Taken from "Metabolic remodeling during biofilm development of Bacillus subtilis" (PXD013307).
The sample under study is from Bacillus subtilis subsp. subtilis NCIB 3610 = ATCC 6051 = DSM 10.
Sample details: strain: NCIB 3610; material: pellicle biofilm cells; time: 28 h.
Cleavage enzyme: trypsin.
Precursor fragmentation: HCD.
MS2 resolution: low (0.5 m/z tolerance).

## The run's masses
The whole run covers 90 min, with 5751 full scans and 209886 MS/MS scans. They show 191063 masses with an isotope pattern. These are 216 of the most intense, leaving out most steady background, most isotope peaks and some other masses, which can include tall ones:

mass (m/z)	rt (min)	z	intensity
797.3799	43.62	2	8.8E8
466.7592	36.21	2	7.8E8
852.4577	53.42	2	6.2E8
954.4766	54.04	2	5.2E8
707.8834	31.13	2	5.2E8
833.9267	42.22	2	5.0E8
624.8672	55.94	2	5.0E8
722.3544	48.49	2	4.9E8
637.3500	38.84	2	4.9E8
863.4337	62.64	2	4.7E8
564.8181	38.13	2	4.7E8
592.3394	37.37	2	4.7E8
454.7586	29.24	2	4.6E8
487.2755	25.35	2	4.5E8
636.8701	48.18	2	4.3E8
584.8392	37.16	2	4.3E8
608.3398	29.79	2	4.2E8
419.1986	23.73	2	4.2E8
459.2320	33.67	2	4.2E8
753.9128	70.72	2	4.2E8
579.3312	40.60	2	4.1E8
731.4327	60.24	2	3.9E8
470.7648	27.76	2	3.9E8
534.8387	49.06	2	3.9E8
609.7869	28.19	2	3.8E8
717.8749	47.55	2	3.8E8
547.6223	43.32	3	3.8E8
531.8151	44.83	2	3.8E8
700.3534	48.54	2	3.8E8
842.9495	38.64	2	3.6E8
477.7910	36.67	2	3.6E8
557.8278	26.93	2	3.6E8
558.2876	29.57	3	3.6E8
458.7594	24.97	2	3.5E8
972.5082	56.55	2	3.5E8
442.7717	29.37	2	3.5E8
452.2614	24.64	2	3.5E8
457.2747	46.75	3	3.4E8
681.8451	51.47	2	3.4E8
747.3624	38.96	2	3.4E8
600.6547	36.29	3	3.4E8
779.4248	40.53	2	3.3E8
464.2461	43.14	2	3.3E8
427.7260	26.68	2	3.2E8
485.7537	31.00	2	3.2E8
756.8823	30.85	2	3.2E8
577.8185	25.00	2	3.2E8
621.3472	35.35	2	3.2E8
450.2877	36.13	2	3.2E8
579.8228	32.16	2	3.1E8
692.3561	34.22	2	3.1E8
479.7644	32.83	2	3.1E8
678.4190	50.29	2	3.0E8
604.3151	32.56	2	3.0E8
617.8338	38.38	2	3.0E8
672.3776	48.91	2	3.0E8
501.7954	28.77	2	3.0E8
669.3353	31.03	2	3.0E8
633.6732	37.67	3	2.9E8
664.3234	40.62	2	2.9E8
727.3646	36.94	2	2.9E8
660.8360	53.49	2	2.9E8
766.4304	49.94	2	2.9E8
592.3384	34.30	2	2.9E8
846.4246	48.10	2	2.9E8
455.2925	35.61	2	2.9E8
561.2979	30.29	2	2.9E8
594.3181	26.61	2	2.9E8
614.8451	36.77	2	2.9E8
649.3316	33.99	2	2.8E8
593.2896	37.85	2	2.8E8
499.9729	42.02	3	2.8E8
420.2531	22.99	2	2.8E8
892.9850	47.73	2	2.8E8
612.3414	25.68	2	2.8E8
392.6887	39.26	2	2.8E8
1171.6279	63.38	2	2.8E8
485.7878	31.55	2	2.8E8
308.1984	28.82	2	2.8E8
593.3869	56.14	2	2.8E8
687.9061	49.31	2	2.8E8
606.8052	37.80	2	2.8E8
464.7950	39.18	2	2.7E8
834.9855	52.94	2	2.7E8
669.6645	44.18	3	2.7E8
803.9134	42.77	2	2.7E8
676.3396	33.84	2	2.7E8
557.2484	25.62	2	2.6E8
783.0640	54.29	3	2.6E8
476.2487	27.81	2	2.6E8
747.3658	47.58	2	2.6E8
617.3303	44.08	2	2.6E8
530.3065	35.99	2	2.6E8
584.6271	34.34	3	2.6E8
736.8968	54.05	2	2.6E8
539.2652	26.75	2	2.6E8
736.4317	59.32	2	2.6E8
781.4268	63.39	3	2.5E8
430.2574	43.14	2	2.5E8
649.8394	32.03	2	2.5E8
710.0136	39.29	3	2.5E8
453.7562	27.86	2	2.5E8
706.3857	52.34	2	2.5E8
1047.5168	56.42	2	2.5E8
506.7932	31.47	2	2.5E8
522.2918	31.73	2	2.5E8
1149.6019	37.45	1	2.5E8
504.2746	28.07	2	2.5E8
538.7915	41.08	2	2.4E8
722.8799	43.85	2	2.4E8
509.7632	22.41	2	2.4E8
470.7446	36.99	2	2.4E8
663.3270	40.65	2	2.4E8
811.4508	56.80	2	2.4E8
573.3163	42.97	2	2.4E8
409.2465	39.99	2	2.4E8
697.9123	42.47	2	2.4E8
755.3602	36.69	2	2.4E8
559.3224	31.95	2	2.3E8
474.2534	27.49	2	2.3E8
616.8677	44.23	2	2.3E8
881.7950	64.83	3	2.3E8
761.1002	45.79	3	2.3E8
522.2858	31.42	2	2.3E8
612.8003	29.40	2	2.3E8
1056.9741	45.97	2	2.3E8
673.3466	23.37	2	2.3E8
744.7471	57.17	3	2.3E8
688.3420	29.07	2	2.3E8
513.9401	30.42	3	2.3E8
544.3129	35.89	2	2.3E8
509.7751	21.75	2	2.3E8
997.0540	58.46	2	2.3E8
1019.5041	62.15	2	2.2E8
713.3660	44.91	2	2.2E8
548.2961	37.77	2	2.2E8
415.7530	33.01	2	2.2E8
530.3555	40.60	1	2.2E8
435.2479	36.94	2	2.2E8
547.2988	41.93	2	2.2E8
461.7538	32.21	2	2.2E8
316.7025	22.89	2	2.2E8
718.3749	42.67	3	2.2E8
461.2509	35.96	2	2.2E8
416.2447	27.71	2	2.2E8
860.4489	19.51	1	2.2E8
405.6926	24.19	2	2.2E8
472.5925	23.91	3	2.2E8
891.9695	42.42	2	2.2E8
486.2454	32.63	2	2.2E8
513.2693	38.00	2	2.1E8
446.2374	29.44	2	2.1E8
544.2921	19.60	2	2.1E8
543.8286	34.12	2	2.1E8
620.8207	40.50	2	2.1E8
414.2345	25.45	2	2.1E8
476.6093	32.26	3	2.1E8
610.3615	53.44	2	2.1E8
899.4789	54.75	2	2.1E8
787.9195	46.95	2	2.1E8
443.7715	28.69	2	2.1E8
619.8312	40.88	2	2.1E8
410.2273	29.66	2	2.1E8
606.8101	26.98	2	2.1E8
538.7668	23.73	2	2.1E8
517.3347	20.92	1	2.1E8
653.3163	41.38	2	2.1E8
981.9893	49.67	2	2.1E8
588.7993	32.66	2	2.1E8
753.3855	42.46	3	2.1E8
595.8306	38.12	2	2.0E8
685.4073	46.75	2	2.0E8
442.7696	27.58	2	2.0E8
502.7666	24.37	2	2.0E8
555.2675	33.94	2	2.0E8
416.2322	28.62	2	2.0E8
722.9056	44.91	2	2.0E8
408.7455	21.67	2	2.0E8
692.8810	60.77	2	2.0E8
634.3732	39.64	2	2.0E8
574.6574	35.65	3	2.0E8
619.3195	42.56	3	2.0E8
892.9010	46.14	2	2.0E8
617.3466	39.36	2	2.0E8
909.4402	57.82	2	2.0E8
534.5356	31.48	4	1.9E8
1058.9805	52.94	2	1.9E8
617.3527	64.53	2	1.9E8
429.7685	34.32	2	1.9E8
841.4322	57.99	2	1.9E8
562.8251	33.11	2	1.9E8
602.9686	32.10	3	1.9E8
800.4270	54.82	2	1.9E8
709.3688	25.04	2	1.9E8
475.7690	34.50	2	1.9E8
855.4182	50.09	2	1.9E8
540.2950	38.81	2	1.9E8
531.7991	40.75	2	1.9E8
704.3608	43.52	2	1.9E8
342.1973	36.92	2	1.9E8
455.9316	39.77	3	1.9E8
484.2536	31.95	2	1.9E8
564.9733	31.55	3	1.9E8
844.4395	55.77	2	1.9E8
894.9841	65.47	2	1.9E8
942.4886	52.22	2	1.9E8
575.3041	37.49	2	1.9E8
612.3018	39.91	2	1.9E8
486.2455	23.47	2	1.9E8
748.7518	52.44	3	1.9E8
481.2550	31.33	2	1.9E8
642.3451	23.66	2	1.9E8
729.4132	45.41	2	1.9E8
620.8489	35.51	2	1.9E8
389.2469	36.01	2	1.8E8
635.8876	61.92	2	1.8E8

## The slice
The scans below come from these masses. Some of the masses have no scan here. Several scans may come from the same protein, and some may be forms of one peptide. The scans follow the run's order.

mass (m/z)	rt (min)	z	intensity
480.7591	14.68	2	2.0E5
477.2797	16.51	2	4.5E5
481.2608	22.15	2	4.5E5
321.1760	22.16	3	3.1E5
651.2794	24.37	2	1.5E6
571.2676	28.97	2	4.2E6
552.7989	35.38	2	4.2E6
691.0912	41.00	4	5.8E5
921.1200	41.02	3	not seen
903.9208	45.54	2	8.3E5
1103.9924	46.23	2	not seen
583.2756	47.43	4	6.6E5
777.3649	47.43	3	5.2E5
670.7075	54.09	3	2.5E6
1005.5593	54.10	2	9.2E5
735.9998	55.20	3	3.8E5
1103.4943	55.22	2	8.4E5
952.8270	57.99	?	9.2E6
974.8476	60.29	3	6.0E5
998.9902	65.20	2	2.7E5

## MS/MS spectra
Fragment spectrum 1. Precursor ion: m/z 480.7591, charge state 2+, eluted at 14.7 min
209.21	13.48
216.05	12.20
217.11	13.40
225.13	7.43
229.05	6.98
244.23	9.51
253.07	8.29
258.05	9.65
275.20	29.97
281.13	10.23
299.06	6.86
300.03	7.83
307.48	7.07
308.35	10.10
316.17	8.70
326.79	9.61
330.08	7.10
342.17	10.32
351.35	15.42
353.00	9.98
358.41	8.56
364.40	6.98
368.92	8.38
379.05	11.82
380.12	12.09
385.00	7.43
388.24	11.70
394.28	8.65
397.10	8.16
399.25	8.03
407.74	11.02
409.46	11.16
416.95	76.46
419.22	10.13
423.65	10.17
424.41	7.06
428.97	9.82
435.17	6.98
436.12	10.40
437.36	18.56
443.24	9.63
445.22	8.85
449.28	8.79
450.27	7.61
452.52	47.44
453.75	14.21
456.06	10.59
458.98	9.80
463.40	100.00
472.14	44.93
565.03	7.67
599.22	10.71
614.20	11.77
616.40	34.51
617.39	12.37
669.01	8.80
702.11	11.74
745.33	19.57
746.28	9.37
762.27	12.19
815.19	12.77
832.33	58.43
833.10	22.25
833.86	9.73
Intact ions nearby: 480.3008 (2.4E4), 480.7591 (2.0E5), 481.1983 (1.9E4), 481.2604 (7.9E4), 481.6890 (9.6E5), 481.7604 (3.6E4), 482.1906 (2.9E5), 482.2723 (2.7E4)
Assigned peaks: 275.20 (y2), 388.24 (y3), 616.40 (y5), 745.33 (y6), 832.33 (y7), 416.95 (y7(2+)), 452.52 (y8(2+)), 216.05 (b3), 472.14 (prec-18(2+)), 617.39 (y5 isotope), 746.28 (y6 isotope)
Possible sequences:
#1 GASENNLKK, probability 99%
Protein: UvrABC system protein A (uvrA, O34863)

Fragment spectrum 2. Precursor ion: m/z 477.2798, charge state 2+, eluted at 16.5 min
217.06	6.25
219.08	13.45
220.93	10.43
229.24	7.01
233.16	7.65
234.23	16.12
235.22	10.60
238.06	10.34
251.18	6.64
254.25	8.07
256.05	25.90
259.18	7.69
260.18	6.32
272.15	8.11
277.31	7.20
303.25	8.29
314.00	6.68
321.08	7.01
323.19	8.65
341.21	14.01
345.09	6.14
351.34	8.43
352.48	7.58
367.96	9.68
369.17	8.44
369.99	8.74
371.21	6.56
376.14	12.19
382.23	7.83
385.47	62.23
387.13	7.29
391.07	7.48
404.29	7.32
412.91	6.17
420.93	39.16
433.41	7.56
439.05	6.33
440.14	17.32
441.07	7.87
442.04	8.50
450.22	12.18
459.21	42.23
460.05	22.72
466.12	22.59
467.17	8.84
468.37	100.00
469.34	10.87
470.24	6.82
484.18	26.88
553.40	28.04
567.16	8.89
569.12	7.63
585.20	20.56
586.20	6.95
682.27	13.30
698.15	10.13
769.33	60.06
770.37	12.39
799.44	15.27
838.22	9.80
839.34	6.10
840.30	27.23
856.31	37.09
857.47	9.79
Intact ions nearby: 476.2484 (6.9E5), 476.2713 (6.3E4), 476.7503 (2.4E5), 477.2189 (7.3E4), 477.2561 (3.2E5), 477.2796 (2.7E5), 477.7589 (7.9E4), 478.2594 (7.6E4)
Assigned peaks: 303.25 (y2), 440.14 (y3), 682.27 (y5), 769.33 (y6), 385.47 (y6(2+)), 840.30 (y7), 420.93 (y7(2+)), 272.15 (b3), 468.37 (prec-18(2+)), 770.37 (y6 isotope)
Possible sequences:
#1 LASELHKR, probability 99%
Protein: UvrABC system protein A (uvrA, O34863)

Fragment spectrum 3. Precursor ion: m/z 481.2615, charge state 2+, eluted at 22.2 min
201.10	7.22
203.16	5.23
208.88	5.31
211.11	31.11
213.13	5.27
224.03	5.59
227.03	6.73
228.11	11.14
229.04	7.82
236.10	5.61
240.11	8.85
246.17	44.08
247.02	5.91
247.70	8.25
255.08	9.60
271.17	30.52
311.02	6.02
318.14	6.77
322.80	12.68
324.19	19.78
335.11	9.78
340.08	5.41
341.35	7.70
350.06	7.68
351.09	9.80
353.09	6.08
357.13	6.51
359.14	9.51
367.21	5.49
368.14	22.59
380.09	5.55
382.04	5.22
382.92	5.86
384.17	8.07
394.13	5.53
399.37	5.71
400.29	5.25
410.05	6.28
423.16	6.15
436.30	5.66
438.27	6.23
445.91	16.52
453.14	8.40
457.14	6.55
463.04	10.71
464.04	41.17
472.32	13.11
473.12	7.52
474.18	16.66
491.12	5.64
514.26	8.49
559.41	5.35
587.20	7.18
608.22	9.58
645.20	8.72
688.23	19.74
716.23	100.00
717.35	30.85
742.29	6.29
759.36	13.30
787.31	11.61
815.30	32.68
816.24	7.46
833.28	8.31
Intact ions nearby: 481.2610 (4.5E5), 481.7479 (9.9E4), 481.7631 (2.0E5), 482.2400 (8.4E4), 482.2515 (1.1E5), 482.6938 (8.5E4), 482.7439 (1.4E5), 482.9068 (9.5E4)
Assigned peaks: 246.17 (y2), 322.80 (y5(2+)), 759.36 (y6), 445.91 (y7(2+)), 203.16 (b2), 318.14 (b3), 474.18 (b4), 587.20 (b5), 716.23 (b6), 815.30 (b7), 228.11 (y2-18), 357.13 (y3-18), 457.14 (b4-17), 688.23 (a6), 787.31 (a7), 472.32 (prec-18(2+)), 717.35 (b6 isotope), 816.24 (b7 isotope)
Possible sequences:
#1 AMDRIEVK, probability 99%
Protein: UvrABC system protein A (uvrA, O34863)

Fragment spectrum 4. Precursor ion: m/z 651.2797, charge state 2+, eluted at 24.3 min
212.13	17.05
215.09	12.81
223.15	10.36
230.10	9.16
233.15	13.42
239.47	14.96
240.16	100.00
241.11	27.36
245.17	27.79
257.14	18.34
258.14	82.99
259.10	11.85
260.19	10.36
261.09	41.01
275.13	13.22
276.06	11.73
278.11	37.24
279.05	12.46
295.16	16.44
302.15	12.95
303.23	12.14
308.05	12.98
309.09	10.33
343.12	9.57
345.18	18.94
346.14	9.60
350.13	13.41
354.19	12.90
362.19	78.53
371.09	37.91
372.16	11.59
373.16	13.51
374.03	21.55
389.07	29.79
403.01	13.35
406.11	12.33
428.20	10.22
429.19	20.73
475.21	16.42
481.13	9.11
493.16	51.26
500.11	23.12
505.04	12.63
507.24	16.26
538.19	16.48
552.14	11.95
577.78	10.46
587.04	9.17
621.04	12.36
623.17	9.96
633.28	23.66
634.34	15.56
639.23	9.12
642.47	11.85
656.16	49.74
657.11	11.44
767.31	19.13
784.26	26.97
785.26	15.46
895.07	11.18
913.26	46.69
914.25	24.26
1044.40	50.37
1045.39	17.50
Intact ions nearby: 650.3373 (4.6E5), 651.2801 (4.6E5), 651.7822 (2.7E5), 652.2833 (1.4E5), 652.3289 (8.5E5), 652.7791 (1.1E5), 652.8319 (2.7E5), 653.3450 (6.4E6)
Assigned peaks: 275.13 (y2), 362.19 (y3), 493.16 (y4), 656.16 (y5), 784.26 (y6), 913.26 (y7), 1044.40 (y8), 258.14 (b2), 389.07 (b3), 475.21 (y4-18), 639.23 (y5-17), 767.31 (y6-17), 371.09 (b3-18), 500.11 (b4-18), 230.10 (a2), 642.47 (prec-18(2+)), 372.16 (b3-18 isotope), 657.11 (y5 isotope), 785.26 (y6 isotope), 914.25 (y7 isotope), 1045.39 (y8 isotope)
Possible sequences:
#1 EQMEQYMSQK, probability 99%
Protein: UvrABC system protein A (uvrA, O34863)

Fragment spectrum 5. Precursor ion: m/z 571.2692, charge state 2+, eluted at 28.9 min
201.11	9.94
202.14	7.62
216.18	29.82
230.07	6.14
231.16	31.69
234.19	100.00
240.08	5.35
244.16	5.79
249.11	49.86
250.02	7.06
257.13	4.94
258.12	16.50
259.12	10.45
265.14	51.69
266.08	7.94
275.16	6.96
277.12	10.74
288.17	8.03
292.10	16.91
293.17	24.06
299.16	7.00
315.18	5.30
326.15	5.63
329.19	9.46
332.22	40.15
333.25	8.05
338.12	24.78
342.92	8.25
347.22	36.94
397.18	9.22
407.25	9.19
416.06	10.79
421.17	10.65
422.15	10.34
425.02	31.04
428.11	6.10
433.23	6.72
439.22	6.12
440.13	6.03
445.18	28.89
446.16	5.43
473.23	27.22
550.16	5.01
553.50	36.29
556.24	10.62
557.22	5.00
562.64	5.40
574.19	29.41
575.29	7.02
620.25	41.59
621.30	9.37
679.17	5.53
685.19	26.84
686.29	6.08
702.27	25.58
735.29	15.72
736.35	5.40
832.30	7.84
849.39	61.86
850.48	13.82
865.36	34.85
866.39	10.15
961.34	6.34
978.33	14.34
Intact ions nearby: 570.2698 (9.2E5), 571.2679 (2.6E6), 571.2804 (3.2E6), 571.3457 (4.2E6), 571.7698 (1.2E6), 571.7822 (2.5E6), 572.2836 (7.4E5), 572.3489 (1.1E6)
Assigned peaks: 288.17 (y2), 473.23 (y4), 620.25 (y5), 735.29 (y6), 849.39 (y7), 425.02 (y7(2+)), 978.33 (y8), 293.17 (b2), 832.30 (y7-17), 961.34 (y8-17), 275.16 (b2-18), 265.14 (a2), 621.30 (y5 isotope), 736.35 (y6 isotope), 850.48 (y7 isotope)
Possible sequences:
#1 YENDFGQIR, probability 98%
Protein: UvrABC system protein A (uvrA, O34863)

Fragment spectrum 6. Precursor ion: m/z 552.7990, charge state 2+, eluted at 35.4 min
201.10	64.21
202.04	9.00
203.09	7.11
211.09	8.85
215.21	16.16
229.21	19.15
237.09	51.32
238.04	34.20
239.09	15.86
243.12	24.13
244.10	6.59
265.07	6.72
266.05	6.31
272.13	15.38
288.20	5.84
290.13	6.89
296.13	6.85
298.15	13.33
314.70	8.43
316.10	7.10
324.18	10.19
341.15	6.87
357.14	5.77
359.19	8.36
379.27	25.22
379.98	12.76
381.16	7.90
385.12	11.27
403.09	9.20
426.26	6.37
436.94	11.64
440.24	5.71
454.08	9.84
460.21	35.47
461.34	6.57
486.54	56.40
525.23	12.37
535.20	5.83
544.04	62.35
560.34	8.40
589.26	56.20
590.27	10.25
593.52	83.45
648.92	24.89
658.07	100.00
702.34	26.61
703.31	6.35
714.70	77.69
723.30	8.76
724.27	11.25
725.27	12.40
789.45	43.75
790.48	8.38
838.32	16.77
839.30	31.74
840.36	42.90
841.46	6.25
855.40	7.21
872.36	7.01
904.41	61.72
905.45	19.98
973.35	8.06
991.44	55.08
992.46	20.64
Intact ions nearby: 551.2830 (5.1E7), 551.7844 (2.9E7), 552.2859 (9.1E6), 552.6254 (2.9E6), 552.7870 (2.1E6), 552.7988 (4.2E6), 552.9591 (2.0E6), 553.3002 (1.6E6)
Assigned peaks: 359.19 (y3), 460.21 (y4), 589.26 (y5), 702.34 (y6), 789.45 (y7), 904.41 (y8), 991.44 (y9), 201.10 (b2), 316.10 (b3), 403.09 (b4), 341.15 (y3-18), 298.15 (b3-18), 385.12 (b4-18), 544.04 (prec-18(2+)), 461.34 (y4 isotope), 590.27 (y5 isotope), 703.31 (y6 isotope), 790.48 (y7 isotope), 905.45 (y8 isotope), 992.46 (y9 isotope)
Possible sequences:
#1 LSDSLETALR, probability 99%
Protein: UvrABC system protein A (uvrA, O34863)

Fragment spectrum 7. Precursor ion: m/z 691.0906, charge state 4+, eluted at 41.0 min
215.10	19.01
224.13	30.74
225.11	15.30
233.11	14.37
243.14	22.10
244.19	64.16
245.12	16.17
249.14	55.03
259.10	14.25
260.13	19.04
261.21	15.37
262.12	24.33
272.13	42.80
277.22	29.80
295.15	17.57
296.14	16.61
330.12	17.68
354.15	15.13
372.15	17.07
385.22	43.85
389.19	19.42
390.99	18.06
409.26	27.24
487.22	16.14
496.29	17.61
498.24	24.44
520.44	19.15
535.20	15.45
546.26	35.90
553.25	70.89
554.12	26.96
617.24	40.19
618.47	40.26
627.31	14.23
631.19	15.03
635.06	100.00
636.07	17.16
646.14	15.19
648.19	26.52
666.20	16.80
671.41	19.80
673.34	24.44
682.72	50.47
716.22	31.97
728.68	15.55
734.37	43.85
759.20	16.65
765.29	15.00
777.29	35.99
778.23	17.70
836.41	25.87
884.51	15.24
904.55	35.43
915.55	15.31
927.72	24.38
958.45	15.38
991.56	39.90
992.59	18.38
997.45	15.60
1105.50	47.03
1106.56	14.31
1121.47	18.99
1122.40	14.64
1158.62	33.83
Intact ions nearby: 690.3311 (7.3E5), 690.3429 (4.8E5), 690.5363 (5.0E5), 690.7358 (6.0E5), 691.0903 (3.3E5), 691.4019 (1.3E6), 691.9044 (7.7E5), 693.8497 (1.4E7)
Assigned peaks: 389.19 (y3), 520.44 (y4), 648.19 (y5), 777.29 (y6), 991.56 (y8), 496.29 (y8(2+)), 260.13 (b5(2+)), 671.41 (b12(2+)), 1121.47 (b20(2+)), 372.15 (y3-17), 631.19 (y5-17), 354.15 (a4), 759.20 (y6-18 or b7-17), 778.23 (y6 isotope), 992.59 (y8 isotope)
Possible sequences:
#1 VGKPHC(cam)PEHGIEITSQTIEQMVDR, probability 90%
Protein: UvrABC system protein A (uvrA, O34863)

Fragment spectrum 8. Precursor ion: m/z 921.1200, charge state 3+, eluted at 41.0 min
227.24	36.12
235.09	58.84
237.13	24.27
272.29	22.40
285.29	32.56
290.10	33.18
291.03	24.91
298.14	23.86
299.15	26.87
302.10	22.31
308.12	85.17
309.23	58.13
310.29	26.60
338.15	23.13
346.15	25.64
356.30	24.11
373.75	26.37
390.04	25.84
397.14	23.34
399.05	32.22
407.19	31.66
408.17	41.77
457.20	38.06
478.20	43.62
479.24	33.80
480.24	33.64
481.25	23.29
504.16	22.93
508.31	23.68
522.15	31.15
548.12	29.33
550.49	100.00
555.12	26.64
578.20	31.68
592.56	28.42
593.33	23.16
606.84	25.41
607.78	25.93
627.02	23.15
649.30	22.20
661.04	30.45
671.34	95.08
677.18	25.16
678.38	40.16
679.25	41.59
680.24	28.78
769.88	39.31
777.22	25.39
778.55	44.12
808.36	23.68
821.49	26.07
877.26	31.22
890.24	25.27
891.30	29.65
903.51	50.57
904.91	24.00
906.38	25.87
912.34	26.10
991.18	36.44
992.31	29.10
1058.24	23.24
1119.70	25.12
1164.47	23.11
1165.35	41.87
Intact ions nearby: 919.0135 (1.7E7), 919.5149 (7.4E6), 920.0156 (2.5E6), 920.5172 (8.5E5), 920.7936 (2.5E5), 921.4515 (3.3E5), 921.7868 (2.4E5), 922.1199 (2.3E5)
Same neutral mass as scan 7, at another charge and at about the same time. The peaks in common include that scan's b12(2+), y6 and y8.
Assigned peaks: 290.10 (y2), 777.22 (y6), 890.24 (y7), 991.18 (y8), 1119.70 (y9), 285.29 (b3), 679.25 (b6), 550.49 (b10(2+)), 606.84 (b11(2+)), 671.34 (b12(2+)), 778.55 (b14(2+)), 992.31 (y8 isotope)
Possible sequences:
#1 VGKPHC(cam)PEHGIEITSQTIEQMVDR, probability 99%
Protein: UvrABC system protein A (uvrA, O34863)

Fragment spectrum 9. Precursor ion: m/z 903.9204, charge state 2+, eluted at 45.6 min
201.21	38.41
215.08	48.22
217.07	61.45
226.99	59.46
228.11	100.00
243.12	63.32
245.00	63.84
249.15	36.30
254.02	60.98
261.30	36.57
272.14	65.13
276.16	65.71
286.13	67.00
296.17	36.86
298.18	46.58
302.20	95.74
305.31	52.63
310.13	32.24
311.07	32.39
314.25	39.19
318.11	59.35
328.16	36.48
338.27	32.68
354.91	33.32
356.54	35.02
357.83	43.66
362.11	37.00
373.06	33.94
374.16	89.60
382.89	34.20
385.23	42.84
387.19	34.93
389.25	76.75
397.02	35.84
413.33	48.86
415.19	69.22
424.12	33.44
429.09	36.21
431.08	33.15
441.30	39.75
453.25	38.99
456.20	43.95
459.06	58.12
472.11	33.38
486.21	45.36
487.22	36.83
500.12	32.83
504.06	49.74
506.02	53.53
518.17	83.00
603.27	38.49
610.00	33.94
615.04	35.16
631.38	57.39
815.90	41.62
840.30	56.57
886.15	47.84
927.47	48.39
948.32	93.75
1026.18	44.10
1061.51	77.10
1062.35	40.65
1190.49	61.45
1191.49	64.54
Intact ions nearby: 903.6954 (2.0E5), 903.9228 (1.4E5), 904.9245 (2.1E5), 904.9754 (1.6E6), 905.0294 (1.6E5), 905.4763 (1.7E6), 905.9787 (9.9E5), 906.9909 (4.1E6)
Assigned peaks: 276.16 (y2), 389.25 (y3), 631.38 (y5), 948.32 (y8), 1061.51 (y9), 1190.49 (y10), 286.13 (b3), 415.19 (b4), 201.21 (a2), 1062.35 (y9 isotope)
Possible sequences:
#1 IDGEMAELSDDIELEK, probability 99%
Protein: UvrABC system protein A (uvrA, O34863)

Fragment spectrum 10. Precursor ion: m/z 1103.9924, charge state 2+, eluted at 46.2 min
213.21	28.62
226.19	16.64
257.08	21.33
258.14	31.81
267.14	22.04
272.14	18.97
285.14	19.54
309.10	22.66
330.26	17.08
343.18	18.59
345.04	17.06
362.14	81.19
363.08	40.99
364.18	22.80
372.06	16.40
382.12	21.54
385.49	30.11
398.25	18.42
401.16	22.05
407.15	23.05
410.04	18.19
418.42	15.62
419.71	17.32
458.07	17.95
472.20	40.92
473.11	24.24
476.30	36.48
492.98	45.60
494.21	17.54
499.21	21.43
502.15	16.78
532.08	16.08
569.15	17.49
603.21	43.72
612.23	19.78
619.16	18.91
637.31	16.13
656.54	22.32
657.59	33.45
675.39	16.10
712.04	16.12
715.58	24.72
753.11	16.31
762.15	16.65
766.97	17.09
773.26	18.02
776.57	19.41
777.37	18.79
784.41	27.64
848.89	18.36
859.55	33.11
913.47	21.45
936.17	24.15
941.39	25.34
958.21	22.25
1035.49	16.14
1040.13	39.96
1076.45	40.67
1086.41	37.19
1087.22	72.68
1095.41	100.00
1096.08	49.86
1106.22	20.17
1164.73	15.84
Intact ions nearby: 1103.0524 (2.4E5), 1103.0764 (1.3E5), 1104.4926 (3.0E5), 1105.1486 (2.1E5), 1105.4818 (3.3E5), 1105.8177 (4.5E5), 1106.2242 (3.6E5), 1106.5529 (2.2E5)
Relative to scan 4, the neutral mass is about 905.43 Da heavier. Recurring here: that scan's y3, y4, y6 and y7.
Assigned peaks: 362.14 (y3), 492.98 (y4), 784.41 (y6), 913.47 (y7), 859.55 (y13(2+)), 637.31 (b6), 1035.49 (b9), 257.08 (y2-18), 345.04 (y3-17), 472.20 (b5-18), 619.16 (b6-18), 1095.41 (prec-18(2+))
Possible sequences:
#1 ETGSDFIREQMEQYMSQK, probability 90%
Protein: UvrABC system protein A (uvrA, O34863)

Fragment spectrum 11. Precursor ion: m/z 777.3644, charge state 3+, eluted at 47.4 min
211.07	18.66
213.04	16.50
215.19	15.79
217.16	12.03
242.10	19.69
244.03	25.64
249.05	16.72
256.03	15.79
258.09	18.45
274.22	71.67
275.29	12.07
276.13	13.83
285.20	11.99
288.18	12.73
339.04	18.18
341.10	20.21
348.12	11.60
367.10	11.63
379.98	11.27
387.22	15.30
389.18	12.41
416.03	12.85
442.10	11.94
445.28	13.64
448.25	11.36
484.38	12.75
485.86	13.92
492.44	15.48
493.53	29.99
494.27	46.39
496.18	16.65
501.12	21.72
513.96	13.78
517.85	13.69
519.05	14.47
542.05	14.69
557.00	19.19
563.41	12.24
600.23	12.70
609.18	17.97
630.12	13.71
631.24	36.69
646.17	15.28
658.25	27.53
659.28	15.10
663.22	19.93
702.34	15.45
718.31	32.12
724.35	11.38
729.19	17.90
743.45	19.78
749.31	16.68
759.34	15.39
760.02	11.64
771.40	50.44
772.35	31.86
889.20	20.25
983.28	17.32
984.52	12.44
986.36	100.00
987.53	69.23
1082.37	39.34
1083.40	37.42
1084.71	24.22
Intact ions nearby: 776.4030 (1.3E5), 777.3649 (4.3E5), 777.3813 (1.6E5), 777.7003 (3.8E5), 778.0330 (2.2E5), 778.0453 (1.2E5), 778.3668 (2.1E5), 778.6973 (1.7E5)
Assigned peaks: 341.10 (y3), 501.12 (y4), 600.23 (y5), 729.19 (y6), 889.20 (y7), 445.28 (y7(2+)), 986.36 (y8), 256.03 (b4(2+)), 658.25 (b5), 983.28 (b8), 492.44 (b8(2+)), 1082.37 (b9), 659.28 (b5 isotope), 987.53 (y8 isotope)
Possible sequences:
#1 IEMHFLPDVYVPC(cam)EVC(cam)HGK, probability 99%
Protein: UvrABC system protein A (uvrA, O34863)

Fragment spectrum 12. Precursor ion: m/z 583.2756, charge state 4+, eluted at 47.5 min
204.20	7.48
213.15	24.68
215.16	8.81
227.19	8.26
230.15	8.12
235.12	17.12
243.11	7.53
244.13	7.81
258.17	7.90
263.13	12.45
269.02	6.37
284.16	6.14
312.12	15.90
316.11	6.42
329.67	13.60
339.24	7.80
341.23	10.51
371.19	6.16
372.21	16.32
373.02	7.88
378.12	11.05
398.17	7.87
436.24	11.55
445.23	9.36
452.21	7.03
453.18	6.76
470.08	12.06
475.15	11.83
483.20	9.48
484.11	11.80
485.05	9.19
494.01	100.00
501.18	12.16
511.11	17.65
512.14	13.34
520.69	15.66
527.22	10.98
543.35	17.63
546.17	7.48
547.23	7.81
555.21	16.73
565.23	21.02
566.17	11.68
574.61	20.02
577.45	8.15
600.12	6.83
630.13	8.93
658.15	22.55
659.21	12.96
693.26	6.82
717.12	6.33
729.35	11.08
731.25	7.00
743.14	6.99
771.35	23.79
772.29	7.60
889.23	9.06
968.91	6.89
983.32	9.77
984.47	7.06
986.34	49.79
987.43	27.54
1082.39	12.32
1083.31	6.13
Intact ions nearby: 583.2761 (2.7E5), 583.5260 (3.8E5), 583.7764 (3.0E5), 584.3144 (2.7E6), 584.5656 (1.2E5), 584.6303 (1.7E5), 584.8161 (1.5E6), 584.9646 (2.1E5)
Same neutral mass as scan 11, in a different charge state and at about the same time. The peaks in common include scan 11's b9, y3, y4, y5, y6, y7, y7(2+) and y8.
Assigned peaks: 341.23 (y3), 501.18 (y4), 600.12 (y5), 729.35 (y6), 889.23 (y7), 445.23 (y7(2+)), 986.34 (y8), 494.01 (y8(2+)), 543.35 (y9(2+)), 520.69 (y13(3+)), 243.11 (b2), 511.11 (b4), 658.15 (b5), 329.67 (b5(2+)), 771.35 (b6), 983.32 (b8), 1082.39 (b9), 484.11 (y4-17), 772.29 (b6 isotope), 984.47 (b8 isotope), 987.43 (y8 isotope), 1083.31 (b9 isotope)
Possible sequences:
#1 IEMHFLPDVYVPC(cam)EVC(cam)HGK, probability 99%
Protein: UvrABC system protein A (uvrA, O34863)

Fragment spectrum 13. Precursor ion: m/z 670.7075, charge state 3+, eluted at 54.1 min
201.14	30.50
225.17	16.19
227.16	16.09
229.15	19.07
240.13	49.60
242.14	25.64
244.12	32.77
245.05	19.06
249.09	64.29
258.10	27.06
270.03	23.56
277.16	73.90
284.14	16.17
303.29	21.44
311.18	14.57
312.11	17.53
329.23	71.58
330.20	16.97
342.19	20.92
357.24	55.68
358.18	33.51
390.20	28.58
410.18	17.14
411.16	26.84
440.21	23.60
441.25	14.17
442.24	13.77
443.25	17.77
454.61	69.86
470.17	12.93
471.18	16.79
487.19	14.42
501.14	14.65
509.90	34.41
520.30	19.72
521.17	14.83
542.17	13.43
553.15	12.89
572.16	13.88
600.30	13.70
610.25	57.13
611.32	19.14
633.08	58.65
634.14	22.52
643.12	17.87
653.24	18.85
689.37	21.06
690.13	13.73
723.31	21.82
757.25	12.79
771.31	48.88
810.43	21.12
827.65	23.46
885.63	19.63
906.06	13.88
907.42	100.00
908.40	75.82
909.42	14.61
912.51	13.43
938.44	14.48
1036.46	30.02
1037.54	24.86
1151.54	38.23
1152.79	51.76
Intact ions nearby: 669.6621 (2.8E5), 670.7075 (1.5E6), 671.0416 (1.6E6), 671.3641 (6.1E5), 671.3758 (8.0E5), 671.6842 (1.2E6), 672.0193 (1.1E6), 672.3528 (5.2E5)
Assigned peaks: 303.29 (y2), 440.21 (y3), 553.15 (y4), 277.16 (y4(2+)), 610.25 (y5), 723.31 (y6), 810.43 (y7), 907.42 (y8), 1036.46 (y9), 1151.54 (y10), 689.37 (y12(2+)), 771.31 (y13(2+)), 827.65 (y14(2+)), 201.14 (b2), 258.10 (b3), 357.24 (b4), 470.17 (b5), 240.13 (b3-18), 633.08 (y11(2+) or y17(3+)), 611.32 (y5 isotope), 1037.54 (y9 isotope)
Possible sequences:
#1 LSGVLYILDEPSIGLHQR, probability 99%
Protein: UvrABC system protein A (uvrA, O34863)

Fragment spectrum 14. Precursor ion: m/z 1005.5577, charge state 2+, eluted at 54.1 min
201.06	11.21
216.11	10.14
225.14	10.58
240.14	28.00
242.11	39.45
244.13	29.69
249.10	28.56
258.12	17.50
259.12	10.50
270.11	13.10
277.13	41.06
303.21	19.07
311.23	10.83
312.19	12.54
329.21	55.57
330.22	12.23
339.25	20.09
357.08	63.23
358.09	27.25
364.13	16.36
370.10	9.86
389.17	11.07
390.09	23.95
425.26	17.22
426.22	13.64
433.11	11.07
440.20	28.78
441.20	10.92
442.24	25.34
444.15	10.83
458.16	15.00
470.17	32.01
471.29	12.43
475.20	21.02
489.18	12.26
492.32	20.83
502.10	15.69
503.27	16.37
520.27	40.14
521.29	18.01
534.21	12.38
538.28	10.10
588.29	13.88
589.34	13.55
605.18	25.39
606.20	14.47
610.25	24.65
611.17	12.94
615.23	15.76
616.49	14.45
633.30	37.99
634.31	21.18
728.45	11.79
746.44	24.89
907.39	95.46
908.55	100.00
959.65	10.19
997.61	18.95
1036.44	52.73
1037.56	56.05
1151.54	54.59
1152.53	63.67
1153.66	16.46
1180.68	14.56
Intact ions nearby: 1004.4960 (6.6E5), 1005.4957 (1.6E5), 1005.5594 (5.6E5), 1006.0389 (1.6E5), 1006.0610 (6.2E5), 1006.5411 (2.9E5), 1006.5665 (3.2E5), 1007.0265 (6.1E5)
Same neutral mass as scan 13, in a different charge state and at about the same time. The peaks in common include that scan's b4, b5, y2, y3, y5, y8, y9 and y10.
Assigned peaks: 303.21 (y2), 440.20 (y3), 610.25 (y5), 907.39 (y8), 1036.44 (y9), 1151.54 (y10), 201.06 (b2), 258.12 (b3), 357.08 (b4), 470.17 (b5), 633.30 (b6), 746.44 (b7), 240.14 (b3-18), 615.23 (b6-18), 728.45 (b7-18), 442.24 (a5), 441.20 (y3 isotope), 471.29 (b5 isotope), 611.17 (y5 isotope)
Possible sequences:
#1 LSGVLYILDEPSIGLHQR, probability 99%
Protein: UvrABC system protein A (uvrA, O34863)

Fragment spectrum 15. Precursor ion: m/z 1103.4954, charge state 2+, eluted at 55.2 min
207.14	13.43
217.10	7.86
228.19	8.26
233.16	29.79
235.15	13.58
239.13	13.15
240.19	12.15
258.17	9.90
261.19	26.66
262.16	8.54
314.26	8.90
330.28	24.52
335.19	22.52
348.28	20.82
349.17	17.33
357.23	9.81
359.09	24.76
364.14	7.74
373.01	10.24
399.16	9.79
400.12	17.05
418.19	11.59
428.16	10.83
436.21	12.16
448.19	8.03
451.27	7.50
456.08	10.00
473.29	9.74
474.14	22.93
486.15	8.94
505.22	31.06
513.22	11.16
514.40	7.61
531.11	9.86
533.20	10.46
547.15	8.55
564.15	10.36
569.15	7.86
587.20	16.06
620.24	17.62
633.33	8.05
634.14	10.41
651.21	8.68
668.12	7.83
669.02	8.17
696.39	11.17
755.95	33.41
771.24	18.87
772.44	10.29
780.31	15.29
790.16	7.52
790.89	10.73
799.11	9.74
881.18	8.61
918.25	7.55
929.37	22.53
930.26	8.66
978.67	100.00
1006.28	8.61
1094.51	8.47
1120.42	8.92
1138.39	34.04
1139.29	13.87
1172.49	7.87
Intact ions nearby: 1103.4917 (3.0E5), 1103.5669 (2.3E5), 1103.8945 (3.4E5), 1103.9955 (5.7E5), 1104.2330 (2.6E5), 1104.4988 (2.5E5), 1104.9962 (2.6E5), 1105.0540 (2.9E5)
Assigned peaks: 335.19 (y3), 448.19 (y4), 505.22 (y5), 620.24 (y6), 780.31 (y7), 881.18 (y8), 978.67 (y9), 1138.39 (y10), 755.95 (y14(2+)), 261.19 (b2), 348.28 (b3), 696.39 (b6), 1120.42 (y10-18), 330.28 (b3-18), 233.16 (a2), 668.12 (a6), 1094.51 (prec-18(2+)), 1139.29 (y10 isotope)
Possible sequences:
#1 LFSFNSPFGAC(cam)PTC(cam)DGLGMK, probability 99%
Protein: UvrABC system protein A (uvrA, O34863)

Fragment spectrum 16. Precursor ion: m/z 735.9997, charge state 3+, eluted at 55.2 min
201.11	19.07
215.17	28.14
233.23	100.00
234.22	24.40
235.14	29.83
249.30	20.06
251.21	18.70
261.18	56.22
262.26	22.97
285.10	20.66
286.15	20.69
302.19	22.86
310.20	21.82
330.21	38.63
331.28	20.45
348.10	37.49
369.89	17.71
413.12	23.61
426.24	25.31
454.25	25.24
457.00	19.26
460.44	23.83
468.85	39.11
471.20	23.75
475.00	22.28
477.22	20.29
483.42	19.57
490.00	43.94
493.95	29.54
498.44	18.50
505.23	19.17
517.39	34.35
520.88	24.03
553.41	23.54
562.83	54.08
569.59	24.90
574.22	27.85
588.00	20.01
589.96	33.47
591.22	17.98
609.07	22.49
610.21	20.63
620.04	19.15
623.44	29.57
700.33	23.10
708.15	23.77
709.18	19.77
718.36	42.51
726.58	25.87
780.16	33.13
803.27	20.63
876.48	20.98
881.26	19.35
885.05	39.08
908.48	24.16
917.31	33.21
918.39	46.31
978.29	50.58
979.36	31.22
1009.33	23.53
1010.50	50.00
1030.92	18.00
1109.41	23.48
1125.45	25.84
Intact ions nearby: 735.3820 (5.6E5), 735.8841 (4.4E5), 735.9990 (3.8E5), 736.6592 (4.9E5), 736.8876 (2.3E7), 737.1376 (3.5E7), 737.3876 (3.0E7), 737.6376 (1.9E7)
Same neutral mass as scan 15, in a different charge state and at about the same time. The peaks in common include scan 15's b2, b3, y5, y6, y7, y8 and y9.
Assigned peaks: 505.23 (y5), 620.04 (y6), 780.16 (y7), 881.26 (y8), 978.29 (y9), 569.59 (y10(2+)), 261.18 (b2), 348.10 (b3), 609.07 (b5), 477.22 (b4-18), 591.22 (b5-18), 233.23 (a2), 979.36 (y9 isotope)
Possible sequences:
#1 LFSFNSPFGAC(cam)PTC(cam)DGLGMK, probability 90%
Protein: UvrABC system protein A (uvrA, O34863)

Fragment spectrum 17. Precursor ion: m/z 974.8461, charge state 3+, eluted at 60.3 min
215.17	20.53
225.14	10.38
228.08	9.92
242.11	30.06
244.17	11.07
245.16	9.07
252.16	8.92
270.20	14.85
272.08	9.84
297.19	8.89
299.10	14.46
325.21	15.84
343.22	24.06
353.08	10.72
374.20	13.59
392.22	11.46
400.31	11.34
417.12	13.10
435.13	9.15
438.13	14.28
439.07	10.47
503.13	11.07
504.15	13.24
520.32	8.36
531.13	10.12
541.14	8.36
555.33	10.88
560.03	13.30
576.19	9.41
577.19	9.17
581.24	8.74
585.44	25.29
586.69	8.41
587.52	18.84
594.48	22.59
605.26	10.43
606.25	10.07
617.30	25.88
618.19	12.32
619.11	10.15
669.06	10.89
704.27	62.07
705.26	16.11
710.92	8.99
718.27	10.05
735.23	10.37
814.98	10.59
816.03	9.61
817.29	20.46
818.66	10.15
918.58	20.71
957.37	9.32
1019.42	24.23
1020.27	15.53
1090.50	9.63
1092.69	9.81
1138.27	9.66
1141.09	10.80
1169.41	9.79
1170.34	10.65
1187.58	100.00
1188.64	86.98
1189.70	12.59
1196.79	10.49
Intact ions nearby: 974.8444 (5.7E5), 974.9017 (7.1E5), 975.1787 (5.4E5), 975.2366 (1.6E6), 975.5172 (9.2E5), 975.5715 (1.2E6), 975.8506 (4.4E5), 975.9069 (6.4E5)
Assigned peaks: 374.20 (y3), 503.13 (y4), 252.16 (y4(2+)), 617.30 (y6), 704.27 (y7), 817.29 (y8), 918.58 (y9), 1019.42 (y10), 1090.50 (y11), 1187.58 (y12), 594.48 (y12(2+)), 242.11 (b2), 343.22 (b3), 225.14 (b2-17), 325.21 (b3-18), 618.19 (y6 isotope), 705.26 (y7 isotope), 1020.27 (y10 isotope), 1188.64 (y12 isotope)
Possible sequences:
#1 LQTLYDVGLGYITLGQPATTLSGGEAQR, probability 90%
Protein: UvrABC system protein A (uvrA, O34863)

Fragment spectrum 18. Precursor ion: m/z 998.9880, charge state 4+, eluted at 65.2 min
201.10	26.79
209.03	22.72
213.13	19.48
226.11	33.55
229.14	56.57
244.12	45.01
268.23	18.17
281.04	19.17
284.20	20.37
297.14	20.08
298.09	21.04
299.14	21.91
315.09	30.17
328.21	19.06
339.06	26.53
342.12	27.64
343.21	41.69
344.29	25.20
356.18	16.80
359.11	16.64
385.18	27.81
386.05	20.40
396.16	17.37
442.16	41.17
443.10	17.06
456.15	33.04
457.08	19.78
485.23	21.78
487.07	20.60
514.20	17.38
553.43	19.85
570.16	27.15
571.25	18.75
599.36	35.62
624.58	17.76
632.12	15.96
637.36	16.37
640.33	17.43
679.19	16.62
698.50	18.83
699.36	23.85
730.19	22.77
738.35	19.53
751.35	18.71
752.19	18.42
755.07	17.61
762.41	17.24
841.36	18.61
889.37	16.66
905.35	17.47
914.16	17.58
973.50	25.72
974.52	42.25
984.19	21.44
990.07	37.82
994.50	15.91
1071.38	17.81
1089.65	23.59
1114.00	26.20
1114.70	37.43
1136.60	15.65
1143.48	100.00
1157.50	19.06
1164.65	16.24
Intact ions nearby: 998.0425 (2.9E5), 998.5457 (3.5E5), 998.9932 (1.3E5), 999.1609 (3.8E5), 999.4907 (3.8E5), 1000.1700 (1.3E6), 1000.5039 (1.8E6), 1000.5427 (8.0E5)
Assigned peaks: 343.21 (y3), 442.16 (y4), 973.50 (y9), 1136.60 (y10), 637.36 (y11(2+)), 1143.48 (y20(2+)), 244.12 (b2), 315.09 (b3), 485.23 (b5), 229.14 (y2-17), 226.11 (b2-18), 297.14 (b3-18), 298.09 (b3-17), 396.16 (b4-18), 751.35 (b7-17), 841.36 (a8), 994.50 (prec-18(4+)), 443.10 (y4 isotope)
Possible sequences:
#1 ENAVAPWTPISSQYYPQLLEAVC(cam)THYGIDMDVPVK isolated at M+1, probability 80%
#2 ENAVAPWTPISSQYYPQ(deam)LLEAVC(cam)THYGIDMDVPVK, probability 10%
Protein: UvrABC system protein A (uvrA, O34863)

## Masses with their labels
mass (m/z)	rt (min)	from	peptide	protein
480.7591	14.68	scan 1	GASENNLKK	uvrA
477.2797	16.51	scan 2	LASELHKR	uvrA
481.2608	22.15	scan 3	AMDRIEVK	uvrA
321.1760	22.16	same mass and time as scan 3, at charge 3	AMDRIEVK	uvrA
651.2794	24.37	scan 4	EQMEQYMSQK	uvrA
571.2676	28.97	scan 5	YENDFGQIR	uvrA
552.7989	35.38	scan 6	LSDSLETALR	uvrA
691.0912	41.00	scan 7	VGKPHC(cam)PEHGIEITSQTIEQMVDR	uvrA
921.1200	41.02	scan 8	VGKPHC(cam)PEHGIEITSQTIEQMVDR	uvrA
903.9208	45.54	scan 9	IDGEMAELSDDIELEK	uvrA
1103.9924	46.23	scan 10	ETGSDFIREQMEQYMSQK	uvrA
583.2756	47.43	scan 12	IEMHFLPDVYVPC(cam)EVC(cam)HGK	uvrA
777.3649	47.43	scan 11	IEMHFLPDVYVPC(cam)EVC(cam)HGK	uvrA
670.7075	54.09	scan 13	LSGVLYILDEPSIGLHQR	uvrA
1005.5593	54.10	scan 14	LSGVLYILDEPSIGLHQR	uvrA
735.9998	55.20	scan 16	LFSFNSPFGAC(cam)PTC(cam)DGLGMK	uvrA
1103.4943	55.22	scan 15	LFSFNSPFGAC(cam)PTC(cam)DGLGMK	uvrA
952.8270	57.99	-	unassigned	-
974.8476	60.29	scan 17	LQTLYDVGLGYITLGQPATTLSGGEAQR	uvrA
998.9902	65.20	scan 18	ENAVAPWTPISSQYYPQLLEAVC(cam)THYGIDMDVPVK isolated at M+1 (uncertain)	uvrA

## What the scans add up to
- Scans 1, 2, 3, 4, 5, 6, 7, 8, 9, 10, 11, 12, 13, 14, 15, 16, 17 and 18: 14 peptides of UvrABC system protein A (uvrA, O34863). These scans cover residues 2-9, 117-140, 181-196, 219-228, 266-285, 303-337, 360-368, 387-404, 505-522, 616-624, 749-767, 808-835 and 838-845 of its 957 residues.